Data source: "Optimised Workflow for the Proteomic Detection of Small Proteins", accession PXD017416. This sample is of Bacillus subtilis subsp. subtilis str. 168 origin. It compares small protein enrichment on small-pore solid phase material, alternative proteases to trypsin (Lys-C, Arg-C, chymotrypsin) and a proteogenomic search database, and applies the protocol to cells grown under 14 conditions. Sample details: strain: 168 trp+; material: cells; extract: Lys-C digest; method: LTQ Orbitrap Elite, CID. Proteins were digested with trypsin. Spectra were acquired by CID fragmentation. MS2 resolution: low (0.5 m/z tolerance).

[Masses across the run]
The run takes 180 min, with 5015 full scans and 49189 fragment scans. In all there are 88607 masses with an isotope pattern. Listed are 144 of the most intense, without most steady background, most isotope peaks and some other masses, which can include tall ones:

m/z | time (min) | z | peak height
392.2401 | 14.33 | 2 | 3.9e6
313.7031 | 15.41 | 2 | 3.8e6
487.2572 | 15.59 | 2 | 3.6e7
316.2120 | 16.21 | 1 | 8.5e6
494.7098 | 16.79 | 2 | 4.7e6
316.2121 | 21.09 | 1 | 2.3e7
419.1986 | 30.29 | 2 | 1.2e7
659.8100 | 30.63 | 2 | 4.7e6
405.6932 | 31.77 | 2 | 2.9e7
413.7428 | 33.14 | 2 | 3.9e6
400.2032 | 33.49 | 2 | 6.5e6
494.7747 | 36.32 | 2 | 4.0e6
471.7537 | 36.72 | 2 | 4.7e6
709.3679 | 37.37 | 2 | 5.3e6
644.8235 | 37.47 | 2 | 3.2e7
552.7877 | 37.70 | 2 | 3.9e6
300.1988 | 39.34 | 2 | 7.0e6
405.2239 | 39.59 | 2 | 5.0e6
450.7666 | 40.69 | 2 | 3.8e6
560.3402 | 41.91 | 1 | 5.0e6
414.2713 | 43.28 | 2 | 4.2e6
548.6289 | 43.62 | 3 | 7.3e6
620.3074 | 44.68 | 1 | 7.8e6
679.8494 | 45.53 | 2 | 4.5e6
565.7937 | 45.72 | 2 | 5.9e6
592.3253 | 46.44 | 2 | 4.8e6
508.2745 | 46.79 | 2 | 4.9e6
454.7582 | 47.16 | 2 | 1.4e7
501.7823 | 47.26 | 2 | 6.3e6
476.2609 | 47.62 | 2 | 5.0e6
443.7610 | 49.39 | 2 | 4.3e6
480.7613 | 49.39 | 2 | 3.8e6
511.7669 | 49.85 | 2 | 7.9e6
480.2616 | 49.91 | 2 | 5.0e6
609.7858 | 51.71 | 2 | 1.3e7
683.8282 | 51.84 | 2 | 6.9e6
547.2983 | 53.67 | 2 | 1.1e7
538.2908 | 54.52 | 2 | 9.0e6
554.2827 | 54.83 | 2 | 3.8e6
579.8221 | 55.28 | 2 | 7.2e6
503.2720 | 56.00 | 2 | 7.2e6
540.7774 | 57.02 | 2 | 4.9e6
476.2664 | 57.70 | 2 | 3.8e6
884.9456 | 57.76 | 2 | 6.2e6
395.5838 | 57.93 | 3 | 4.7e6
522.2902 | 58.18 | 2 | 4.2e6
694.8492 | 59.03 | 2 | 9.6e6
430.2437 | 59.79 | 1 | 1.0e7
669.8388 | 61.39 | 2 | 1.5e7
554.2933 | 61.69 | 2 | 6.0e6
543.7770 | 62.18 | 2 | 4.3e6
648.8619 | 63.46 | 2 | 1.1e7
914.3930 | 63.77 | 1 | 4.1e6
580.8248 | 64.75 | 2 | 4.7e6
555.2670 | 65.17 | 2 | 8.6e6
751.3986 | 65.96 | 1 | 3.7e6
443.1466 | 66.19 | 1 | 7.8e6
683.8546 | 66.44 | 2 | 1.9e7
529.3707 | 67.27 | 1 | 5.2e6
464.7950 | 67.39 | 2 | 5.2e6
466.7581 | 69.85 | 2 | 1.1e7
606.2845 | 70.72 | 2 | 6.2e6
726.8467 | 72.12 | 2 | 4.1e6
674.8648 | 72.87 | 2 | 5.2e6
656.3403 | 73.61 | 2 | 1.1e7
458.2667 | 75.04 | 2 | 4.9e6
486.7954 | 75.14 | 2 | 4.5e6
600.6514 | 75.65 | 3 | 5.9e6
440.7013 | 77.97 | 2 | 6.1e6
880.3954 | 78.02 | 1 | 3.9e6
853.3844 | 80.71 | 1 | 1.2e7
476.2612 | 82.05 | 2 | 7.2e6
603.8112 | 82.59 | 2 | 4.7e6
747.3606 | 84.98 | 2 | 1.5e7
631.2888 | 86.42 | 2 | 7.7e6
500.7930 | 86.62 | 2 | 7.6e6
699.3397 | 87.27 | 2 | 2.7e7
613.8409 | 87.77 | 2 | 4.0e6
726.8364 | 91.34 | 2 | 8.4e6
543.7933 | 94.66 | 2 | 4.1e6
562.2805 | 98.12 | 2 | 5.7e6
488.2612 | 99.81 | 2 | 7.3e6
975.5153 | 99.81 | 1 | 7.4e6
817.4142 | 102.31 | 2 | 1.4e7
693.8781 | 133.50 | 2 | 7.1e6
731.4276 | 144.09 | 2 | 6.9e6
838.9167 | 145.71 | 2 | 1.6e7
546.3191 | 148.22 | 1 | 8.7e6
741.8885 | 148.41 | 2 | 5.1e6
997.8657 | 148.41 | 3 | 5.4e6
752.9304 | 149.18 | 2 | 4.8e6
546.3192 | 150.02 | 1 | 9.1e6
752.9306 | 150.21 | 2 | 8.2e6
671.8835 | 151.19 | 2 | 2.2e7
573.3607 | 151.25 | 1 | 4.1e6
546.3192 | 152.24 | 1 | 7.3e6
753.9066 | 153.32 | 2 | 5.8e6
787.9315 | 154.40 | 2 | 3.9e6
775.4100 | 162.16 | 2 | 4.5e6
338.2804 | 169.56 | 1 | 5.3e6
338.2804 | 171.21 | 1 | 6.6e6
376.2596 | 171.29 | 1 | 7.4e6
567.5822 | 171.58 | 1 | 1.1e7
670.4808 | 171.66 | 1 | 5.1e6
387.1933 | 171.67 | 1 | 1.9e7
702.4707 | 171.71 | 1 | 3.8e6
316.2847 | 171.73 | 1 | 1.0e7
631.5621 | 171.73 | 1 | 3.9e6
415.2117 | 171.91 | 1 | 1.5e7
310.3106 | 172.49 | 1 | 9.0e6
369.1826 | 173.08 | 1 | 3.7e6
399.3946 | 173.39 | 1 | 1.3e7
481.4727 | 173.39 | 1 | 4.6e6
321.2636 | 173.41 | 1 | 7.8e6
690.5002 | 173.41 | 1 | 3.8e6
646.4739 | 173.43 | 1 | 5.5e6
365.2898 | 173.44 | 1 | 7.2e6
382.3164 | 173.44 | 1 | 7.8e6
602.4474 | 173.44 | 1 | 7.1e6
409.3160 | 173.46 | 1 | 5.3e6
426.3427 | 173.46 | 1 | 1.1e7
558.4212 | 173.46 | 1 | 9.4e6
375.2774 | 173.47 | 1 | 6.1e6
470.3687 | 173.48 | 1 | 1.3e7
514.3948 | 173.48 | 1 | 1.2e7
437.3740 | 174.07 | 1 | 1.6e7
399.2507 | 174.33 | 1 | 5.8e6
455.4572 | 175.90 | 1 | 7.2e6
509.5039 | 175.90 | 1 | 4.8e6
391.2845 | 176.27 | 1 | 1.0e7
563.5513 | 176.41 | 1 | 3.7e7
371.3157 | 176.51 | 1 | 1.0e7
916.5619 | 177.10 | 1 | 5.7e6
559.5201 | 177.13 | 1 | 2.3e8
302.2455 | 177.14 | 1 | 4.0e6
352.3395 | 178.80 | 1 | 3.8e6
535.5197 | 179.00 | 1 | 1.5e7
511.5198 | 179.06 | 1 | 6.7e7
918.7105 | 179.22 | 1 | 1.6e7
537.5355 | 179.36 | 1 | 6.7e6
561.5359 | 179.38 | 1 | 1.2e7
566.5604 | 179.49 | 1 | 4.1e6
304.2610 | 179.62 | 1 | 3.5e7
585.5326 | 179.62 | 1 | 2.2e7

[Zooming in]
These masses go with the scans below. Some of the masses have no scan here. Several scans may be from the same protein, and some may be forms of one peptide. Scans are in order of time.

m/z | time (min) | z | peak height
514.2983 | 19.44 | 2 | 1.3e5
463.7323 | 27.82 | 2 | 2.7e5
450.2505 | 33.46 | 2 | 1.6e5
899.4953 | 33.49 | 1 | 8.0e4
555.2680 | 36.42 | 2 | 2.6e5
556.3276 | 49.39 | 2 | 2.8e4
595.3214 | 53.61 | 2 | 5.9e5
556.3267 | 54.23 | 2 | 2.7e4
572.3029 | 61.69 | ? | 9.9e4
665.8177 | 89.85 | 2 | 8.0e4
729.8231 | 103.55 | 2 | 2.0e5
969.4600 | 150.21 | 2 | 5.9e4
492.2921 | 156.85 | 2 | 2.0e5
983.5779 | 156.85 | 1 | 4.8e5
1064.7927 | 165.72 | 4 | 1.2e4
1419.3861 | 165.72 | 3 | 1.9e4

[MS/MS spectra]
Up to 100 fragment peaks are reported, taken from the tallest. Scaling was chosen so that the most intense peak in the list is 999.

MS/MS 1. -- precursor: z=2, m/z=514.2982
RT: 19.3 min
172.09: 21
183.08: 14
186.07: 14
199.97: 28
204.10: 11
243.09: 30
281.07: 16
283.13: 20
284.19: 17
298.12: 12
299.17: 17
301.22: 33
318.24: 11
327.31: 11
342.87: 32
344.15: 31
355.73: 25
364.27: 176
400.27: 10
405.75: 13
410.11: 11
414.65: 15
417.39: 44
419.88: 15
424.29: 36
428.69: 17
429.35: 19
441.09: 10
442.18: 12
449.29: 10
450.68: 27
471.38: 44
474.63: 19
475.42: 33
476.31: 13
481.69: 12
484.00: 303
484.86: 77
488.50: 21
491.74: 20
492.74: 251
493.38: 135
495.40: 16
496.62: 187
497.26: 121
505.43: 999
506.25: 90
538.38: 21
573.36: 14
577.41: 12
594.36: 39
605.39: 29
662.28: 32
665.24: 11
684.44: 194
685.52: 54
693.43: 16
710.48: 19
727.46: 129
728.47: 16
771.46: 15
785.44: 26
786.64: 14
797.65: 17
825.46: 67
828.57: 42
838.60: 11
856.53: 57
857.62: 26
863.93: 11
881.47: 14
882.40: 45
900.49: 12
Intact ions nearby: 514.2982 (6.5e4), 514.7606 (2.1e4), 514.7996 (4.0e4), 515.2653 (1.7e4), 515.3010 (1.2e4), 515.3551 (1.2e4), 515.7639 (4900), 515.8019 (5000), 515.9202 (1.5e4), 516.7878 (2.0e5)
Potential peptides: no peptide assigned

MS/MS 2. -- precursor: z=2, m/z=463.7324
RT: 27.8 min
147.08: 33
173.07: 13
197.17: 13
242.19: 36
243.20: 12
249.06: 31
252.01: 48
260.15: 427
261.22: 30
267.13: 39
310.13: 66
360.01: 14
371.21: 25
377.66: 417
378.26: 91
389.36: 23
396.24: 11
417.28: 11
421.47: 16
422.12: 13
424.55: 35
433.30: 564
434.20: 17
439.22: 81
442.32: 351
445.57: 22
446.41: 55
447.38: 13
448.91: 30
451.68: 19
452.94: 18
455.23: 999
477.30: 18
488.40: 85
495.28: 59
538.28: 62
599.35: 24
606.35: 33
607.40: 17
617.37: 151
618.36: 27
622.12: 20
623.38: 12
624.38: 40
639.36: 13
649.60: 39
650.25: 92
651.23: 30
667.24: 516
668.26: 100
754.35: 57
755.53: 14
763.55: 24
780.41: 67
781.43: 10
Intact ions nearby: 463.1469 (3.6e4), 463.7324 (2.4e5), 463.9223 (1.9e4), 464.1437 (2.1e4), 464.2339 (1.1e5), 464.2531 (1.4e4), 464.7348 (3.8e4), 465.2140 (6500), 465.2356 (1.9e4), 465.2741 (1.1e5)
Potential peptides: {"[+43.0058]-EHEVEIK": "probable"}
Protein: Lysine--tRNA ligase (lysS, P37477)
Peak annotations:
147.08	y1
242.19	y2-H2O
260.15	y2
310.13	b2
371.21	y3-H2O
377.66	y6^2+
389.36	y3
439.22	b3
488.40	y4
538.28	b4
599.35	y5-H2O
617.37	y5
618.36	y5 isotope
650.25	b5-NH3
651.23	b5-NH3 isotope
667.24	b5
668.26	b5 isotope
754.35	y6
755.53	y6 isotope
780.41	b6
781.43	b6 isotope

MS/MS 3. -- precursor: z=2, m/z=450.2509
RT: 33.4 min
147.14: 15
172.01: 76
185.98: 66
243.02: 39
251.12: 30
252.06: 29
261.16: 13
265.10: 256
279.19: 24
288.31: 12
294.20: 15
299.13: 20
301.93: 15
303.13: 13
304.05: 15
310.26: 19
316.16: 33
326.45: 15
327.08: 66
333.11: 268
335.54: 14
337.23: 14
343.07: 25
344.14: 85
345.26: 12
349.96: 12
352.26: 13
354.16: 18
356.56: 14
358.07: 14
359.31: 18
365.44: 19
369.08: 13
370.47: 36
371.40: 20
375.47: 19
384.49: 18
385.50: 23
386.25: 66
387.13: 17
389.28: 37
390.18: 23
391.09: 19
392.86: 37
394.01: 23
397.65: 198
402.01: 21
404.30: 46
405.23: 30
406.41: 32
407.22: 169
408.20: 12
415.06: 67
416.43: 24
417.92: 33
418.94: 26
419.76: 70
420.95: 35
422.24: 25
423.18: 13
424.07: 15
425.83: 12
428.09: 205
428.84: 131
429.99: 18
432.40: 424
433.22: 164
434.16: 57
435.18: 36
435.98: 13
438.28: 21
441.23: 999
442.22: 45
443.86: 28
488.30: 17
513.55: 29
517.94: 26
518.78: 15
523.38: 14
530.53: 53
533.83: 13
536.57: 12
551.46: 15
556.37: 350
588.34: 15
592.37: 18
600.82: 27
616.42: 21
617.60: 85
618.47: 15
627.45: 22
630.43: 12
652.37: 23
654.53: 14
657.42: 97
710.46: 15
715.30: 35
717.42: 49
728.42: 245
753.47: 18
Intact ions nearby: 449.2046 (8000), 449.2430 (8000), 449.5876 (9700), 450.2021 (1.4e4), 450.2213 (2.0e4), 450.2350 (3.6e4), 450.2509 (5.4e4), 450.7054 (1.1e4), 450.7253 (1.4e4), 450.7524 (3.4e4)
Potential peptides: {"[+43.0058]-QATPGGVVK": "probable"}
Protein: Large ribosomal subunit protein uL14 (rplN, P12875)
Peak annotations:
172.01	b1
243.02	b2
316.16	a3
327.08	b3-NH3
344.14	b3
556.37	y6
657.42	y7
728.42	y8

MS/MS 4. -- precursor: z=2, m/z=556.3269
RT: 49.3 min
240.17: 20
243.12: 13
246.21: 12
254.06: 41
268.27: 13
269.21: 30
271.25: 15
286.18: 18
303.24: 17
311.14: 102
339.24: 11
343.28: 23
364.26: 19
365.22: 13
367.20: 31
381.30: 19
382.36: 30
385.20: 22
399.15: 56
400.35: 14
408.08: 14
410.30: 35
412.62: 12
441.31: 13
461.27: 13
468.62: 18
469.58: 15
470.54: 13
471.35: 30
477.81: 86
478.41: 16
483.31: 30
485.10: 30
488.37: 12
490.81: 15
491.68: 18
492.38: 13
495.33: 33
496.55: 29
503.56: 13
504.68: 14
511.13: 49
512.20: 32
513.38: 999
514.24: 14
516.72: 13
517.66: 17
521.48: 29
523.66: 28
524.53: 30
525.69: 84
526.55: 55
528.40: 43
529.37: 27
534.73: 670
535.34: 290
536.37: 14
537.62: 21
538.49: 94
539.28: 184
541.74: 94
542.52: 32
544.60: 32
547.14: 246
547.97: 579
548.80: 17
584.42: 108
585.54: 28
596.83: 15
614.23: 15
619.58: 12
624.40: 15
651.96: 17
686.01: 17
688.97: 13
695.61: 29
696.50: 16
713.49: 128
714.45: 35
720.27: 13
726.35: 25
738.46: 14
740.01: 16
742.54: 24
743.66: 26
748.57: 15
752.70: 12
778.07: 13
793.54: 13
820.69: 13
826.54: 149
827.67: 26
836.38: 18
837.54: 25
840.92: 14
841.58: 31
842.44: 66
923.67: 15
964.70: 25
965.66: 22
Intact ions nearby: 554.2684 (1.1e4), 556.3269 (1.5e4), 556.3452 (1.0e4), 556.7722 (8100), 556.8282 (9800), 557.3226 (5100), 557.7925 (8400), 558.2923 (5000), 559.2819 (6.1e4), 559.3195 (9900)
Potential peptides: {"[+43.0058]-NKLEPLVQK": "favoured"}
Protein: Stage 0 sporulation protein J (spo0J, P26497), if the peptide is right
Peak annotations:
269.21	b2-NH3
382.36	b3-NH3
477.81	y8^2+
528.40	b4
547.14	precursor-H2O^2+
584.42	y5
585.54	y5 isotope
713.49	y6
714.45	y6 isotope
826.54	y7
827.67	y7 isotope
837.54	b7

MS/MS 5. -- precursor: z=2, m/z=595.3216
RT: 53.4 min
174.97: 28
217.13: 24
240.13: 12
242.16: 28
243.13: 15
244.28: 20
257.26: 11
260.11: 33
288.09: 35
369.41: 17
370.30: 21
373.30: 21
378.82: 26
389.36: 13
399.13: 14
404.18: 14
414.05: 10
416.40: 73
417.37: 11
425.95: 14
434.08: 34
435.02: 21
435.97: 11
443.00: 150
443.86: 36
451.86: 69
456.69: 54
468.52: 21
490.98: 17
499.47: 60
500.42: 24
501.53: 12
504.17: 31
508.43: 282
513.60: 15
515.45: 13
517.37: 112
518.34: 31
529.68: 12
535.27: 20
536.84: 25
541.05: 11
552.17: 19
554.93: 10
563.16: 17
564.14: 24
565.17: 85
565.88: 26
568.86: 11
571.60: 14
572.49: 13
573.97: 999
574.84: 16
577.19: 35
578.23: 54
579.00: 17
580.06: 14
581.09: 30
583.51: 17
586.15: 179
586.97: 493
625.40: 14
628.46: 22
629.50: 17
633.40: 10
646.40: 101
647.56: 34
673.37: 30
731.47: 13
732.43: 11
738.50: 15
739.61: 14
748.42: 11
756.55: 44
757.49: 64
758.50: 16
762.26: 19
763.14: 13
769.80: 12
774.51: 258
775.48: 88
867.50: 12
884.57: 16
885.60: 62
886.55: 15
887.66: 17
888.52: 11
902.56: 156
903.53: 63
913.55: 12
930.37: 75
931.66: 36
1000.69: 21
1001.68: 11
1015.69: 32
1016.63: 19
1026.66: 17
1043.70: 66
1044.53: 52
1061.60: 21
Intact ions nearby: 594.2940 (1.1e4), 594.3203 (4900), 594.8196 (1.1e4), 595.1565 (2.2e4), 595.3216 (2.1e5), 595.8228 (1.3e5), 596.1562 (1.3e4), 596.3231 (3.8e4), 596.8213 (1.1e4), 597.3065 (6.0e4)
Potential peptides: {"[+43.0058]-MIQQETRLK": "probable"}
Protein: Large ribosomal subunit protein uL14 (rplN, P12875)
Peak annotations:
174.97	b1
242.16	y2-H2O
288.09	b2
443.00	y7-H2O^2+
451.86	y7^2+
508.43	y8^2+
517.37	y4
518.34	y4 isotope
586.15	precursor-H2O^2+
628.46	y5-H2O
646.40	y5
647.56	y5 isotope
673.37	b5
774.51	y6
775.48	y6 isotope
885.60	y7-NH3
886.55	y7-NH3 isotope
902.56	y7
903.53	y7 isotope
930.37	b7
1043.70	b8
1044.53	b8 isotope

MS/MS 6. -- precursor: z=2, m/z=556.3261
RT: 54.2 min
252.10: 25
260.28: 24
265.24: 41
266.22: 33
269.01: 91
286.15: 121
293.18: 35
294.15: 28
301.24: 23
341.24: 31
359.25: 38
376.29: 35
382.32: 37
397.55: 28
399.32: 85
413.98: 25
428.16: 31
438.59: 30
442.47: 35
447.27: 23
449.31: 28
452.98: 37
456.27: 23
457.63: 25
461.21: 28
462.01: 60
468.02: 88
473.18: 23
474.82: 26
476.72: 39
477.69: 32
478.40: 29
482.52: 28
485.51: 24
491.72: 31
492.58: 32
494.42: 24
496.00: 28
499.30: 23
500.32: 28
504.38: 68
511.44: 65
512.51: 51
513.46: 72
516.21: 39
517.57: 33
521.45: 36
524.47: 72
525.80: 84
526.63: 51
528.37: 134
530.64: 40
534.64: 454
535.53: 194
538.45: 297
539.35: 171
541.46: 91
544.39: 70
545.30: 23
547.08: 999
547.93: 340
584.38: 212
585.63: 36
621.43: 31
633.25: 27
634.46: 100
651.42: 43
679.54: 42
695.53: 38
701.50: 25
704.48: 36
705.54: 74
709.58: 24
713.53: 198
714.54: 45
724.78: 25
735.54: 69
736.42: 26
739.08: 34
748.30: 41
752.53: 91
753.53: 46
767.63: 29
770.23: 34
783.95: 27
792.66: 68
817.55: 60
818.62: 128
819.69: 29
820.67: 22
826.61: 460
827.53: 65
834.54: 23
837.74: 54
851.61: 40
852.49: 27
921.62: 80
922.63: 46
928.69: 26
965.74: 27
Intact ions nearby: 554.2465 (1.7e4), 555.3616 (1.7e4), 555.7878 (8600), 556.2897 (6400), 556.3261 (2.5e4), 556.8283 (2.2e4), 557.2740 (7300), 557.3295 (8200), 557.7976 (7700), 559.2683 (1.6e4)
Potential peptides: {"NK[+43.0058]LEPLVQK": "uncertain", "[+43.0058]-NKLEPLVQK": "outside chance"}
Protein: Stage 0 sporulation protein J (spo0J, P26497)
Peak annotations under the best match:
286.15	b2
382.32	b3-NH3
399.32	b3
528.37	b4
547.08	precursor-H2O^2+
584.38	y5
695.53	y6-H2O
713.53	y6
714.54	y6 isotope
826.61	y7
827.53	y7 isotope

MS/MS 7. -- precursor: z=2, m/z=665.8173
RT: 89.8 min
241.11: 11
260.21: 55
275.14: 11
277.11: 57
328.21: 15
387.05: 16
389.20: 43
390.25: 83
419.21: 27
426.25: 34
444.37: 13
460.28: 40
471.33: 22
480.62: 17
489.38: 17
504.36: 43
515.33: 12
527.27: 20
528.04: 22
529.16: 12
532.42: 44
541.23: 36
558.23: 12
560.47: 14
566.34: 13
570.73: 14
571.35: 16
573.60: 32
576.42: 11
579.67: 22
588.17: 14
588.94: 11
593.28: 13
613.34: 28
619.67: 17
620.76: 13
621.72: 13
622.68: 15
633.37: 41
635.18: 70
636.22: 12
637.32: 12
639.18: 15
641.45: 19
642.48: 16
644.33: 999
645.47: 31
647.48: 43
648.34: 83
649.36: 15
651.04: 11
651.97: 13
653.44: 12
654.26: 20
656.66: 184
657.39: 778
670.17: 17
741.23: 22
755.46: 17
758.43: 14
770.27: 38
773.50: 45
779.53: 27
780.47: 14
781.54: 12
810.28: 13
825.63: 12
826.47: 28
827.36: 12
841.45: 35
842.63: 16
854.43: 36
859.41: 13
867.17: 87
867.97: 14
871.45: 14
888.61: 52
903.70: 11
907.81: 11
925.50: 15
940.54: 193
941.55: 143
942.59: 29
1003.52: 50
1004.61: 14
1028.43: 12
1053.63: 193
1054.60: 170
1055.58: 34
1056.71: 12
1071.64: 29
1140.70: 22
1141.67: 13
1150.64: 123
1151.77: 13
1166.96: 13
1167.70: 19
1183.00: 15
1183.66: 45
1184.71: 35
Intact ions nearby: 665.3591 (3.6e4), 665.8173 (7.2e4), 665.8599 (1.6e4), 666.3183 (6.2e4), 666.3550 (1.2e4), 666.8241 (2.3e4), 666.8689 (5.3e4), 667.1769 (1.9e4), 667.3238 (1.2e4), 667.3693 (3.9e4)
Potential peptides: {"[+43.0058]-HFDDEALAELK": "probable"}
Protein: Stage 0 sporulation protein J (spo0J, P26497)
Peak annotations:
260.21	y2
389.20	y3
460.28	y4
541.23	b4-NH3
644.33	y6
645.47	y6 isotope
656.66	precursor-H2O^2+
773.50	y7
888.61	y8
1003.52	y9
1004.61	y9 isotope
1150.64	y10
1151.77	y10 isotope

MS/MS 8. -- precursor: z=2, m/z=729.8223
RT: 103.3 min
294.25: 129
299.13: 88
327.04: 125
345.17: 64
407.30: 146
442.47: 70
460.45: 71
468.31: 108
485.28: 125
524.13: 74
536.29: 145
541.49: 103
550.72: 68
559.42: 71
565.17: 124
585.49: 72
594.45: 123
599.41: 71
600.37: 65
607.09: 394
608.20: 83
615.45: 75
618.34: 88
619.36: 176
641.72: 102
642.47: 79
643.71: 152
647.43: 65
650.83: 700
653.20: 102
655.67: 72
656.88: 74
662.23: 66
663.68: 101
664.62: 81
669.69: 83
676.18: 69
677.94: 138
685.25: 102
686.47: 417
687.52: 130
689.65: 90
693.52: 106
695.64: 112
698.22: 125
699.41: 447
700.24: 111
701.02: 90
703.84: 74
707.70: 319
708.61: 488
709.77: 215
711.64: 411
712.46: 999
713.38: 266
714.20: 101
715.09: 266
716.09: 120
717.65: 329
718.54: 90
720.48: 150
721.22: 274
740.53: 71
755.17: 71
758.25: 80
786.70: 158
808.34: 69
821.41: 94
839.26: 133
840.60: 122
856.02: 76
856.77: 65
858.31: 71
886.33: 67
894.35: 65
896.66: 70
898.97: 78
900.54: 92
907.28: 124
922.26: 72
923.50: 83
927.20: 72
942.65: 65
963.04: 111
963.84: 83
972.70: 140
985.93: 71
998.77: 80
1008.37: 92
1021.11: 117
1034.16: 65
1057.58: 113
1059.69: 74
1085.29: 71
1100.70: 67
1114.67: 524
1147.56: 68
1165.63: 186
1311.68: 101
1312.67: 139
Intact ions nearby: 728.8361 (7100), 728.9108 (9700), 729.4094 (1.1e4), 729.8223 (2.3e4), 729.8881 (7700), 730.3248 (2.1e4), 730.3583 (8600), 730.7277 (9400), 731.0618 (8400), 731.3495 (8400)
Potential peptides: {"[+43.0058]-DSVGDDQYEIFK": "favoured"}
Protein: Lysine--tRNA ligase (lysS, P37477), if the peptide is right
Peak annotations:
294.25	y2
345.17	b3
407.30	y3
536.29	y4
650.83	y11^2+
699.41	y5
700.24	y5 isotope
721.22	precursor-H2O^2+
923.50	b8
942.65	y7
1057.58	y8
1114.67	y9
1147.56	b10-H2O
1165.63	b10
1312.67	b11

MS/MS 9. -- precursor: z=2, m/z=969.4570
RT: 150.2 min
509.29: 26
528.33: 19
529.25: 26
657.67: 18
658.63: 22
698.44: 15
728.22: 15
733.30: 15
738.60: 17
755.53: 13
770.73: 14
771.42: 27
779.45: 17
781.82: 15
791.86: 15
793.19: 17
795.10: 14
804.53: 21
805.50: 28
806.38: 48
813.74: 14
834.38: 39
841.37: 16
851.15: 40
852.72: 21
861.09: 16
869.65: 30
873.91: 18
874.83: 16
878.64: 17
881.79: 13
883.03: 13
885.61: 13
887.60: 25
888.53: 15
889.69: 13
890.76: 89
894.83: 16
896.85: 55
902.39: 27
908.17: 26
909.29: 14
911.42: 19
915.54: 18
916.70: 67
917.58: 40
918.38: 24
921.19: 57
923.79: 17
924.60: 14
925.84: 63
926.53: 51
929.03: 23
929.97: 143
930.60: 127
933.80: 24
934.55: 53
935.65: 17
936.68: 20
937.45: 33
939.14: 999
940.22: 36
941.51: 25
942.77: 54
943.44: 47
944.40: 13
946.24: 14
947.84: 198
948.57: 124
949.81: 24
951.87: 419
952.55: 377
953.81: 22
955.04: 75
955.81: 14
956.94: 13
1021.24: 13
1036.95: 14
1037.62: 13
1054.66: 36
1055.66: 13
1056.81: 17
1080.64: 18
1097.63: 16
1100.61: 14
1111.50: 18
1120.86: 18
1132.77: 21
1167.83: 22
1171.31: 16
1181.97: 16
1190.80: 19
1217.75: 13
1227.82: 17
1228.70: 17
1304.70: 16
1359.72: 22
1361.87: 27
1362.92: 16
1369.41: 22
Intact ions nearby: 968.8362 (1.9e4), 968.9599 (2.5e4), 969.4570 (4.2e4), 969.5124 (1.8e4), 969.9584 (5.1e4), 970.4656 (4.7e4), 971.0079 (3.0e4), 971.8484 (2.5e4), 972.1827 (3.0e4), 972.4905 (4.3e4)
Potential peptides: {"[+43.0058]-DSMTVGHIINEFFEQK": "outside chance"}
Protein: Lysine--tRNA ligase (lysS, P37477), if the peptide is right
Peak annotations:
771.42	b7
890.76	y15^2+
941.51	y7
1054.66	y8
1055.66	y8 isotope
1361.87	y11
1362.92	y11 isotope

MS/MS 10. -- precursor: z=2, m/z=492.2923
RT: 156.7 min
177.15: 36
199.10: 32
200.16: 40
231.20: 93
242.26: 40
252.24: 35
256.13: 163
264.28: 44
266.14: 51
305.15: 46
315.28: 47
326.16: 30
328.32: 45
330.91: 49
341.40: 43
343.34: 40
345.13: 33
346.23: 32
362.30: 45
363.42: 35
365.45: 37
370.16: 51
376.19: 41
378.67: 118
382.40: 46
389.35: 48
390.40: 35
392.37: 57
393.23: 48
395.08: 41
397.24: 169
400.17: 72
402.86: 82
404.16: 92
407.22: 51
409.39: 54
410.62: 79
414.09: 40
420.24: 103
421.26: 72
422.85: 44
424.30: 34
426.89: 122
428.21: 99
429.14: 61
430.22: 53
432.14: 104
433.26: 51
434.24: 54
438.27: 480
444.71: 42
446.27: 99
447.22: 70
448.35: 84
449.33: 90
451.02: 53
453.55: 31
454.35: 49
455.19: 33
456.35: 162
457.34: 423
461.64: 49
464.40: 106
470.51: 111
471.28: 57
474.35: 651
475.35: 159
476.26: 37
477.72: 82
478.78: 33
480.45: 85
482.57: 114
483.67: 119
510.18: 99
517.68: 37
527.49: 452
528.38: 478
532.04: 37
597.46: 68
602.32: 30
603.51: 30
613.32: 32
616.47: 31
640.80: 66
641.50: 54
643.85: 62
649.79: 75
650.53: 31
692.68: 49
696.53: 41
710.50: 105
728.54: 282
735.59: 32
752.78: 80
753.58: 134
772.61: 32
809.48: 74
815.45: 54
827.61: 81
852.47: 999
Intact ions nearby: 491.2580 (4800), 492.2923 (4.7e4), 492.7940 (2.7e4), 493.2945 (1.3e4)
Potential peptides: {"[+43.0058]-IVSLAPEVI": "probable"}
Protein: Large ribosomal subunit protein uL14 (rplN, P12875)
Peak annotations:
231.20	y2
256.13	b2
315.28	a3
343.34	b3
438.27	b4-H2O
456.35	b4
457.34	y4
483.67	precursor-H2O^2+
527.49	b5
528.38	y5
641.50	y6
710.50	y7-H2O
728.54	y7
753.58	b7
827.61	y8
852.47	b8

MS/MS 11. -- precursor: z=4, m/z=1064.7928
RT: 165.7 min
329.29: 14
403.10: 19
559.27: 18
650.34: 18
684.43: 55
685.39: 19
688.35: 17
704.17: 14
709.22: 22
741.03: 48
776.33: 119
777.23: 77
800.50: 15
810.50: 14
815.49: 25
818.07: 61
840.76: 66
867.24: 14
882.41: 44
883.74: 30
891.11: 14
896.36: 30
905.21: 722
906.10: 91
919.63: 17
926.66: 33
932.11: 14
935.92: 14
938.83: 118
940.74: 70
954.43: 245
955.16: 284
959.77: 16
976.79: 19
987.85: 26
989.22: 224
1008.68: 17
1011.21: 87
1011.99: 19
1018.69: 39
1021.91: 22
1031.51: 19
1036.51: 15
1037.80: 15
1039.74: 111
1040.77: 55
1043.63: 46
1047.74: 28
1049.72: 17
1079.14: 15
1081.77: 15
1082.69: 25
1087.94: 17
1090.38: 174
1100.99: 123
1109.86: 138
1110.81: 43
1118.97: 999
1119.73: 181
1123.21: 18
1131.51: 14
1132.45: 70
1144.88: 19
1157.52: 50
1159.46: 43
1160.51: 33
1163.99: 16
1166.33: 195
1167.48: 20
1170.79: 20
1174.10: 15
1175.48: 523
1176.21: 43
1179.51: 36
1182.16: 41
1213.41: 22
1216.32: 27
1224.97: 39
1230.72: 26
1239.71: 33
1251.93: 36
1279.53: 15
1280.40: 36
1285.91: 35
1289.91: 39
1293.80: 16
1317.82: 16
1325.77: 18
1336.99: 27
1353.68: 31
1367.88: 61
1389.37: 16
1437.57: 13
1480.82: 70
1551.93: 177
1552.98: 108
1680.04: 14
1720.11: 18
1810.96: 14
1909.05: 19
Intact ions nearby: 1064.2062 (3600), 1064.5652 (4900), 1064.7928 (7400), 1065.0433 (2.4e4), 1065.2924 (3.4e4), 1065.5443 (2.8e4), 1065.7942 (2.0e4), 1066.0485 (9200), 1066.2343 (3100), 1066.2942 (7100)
Potential peptides: {"[+43.0058]-DIMSLTENLVAHIAQEVLGTTTIQYGEEQIDLKPEWK": "favoured"}
Protein: Lysine--tRNA ligase (lysS, P37477), if the peptide is right
Peak annotations:
684.43	b12^2+
741.03	b13^2+
776.33	b14^2+
815.49	b7-H2O
818.07	y13^2+
840.76	b15^2+
905.21	b16^2+
938.83	y15^2+
954.43	b17^2+
989.22	y16^2+
1011.21	b18^2+
1039.74	b19^2+ or y17^2+
1043.63	b9-NH3
1090.38	y18^2+ or b20^2+
1109.86	y19-H2O^2+
1118.97	y19^2+
1166.33	y20-H2O^2+
1175.48	y20^2+
1224.97	y21^2+
1230.72	b11
1280.40	y22-H2O^2+
1285.91	y10
1367.88	b12
1480.82	b13
1551.93	b14
1552.98	b14 isotope

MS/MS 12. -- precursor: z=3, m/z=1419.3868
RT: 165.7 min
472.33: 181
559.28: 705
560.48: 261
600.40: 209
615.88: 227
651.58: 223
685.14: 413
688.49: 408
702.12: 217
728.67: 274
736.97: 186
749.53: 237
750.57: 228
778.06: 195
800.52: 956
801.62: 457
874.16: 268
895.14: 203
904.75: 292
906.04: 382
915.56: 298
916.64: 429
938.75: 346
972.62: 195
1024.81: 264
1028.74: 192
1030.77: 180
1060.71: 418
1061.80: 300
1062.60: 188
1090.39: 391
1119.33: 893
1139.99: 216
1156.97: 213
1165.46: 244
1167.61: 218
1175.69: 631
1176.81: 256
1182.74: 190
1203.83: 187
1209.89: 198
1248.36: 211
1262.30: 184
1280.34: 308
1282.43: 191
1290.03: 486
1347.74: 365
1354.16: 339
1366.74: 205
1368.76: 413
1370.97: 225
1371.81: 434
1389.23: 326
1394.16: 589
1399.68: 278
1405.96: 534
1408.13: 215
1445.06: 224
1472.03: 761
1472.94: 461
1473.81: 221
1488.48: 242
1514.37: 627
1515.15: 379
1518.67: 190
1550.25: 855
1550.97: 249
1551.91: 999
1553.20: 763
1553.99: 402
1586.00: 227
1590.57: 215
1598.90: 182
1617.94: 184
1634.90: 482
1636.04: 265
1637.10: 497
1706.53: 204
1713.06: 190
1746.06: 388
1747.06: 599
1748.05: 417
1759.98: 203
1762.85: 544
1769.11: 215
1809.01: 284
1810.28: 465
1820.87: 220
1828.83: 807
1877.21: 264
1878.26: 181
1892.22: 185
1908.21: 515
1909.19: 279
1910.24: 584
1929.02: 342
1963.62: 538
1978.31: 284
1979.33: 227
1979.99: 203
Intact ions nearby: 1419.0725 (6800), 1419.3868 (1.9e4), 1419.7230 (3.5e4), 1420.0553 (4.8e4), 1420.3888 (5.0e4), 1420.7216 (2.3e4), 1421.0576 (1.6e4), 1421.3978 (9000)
Potential peptides: unassigned

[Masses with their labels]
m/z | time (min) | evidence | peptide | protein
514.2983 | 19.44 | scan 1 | unassigned | -
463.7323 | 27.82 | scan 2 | [+43.0058]-EHEVEIK | lysS
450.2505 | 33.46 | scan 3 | [+43.0058]-QATPGGVVK | rplN
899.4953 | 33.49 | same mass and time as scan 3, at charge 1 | [+43.0058]-QATPGGVVK | rplN
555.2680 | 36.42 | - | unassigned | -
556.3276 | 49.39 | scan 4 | [+43.0058]-NKLEPLVQK (uncertain) | spo0J, if the peptide is right
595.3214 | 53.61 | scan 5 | [+43.0058]-MIQQETRLK | rplN
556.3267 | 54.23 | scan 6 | NK[+43.0058]LEPLVQK (site uncertain) | spo0J
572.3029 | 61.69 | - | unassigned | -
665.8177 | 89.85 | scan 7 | [+43.0058]-HFDDEALAELK | spo0J
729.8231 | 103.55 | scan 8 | [+43.0058]-DSVGDDQYEIFK (uncertain) | lysS, if the peptide is right
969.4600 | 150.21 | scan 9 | [+43.0058]-DSMTVGHIINEFFEQK (only a guess) | lysS, if the peptide is right
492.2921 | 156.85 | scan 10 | [+43.0058]-IVSLAPEVI | rplN
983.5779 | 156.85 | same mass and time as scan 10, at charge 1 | [+43.0058]-IVSLAPEVI | rplN
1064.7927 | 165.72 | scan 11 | [+43.0058]-DIMSLTENLVAHIAQEVLGTTTIQYGEEQIDLKPEWK (uncertain) | lysS, if the peptide is right
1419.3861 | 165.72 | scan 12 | unassigned | -

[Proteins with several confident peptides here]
- Scans 3, 5 and 10: 3 peptides of Large ribosomal subunit protein uL14 (rplN, P12875). These scans cover residues 1-9, 45-53 and 114-122 of its 122 residues.
- Scans 6 and 7: 2 peptides of Stage 0 sporulation protein J (spo0J, P26497). These scans cover residues 41-51 and 189-197 of its 282 residues. Scan 4 may belong here too.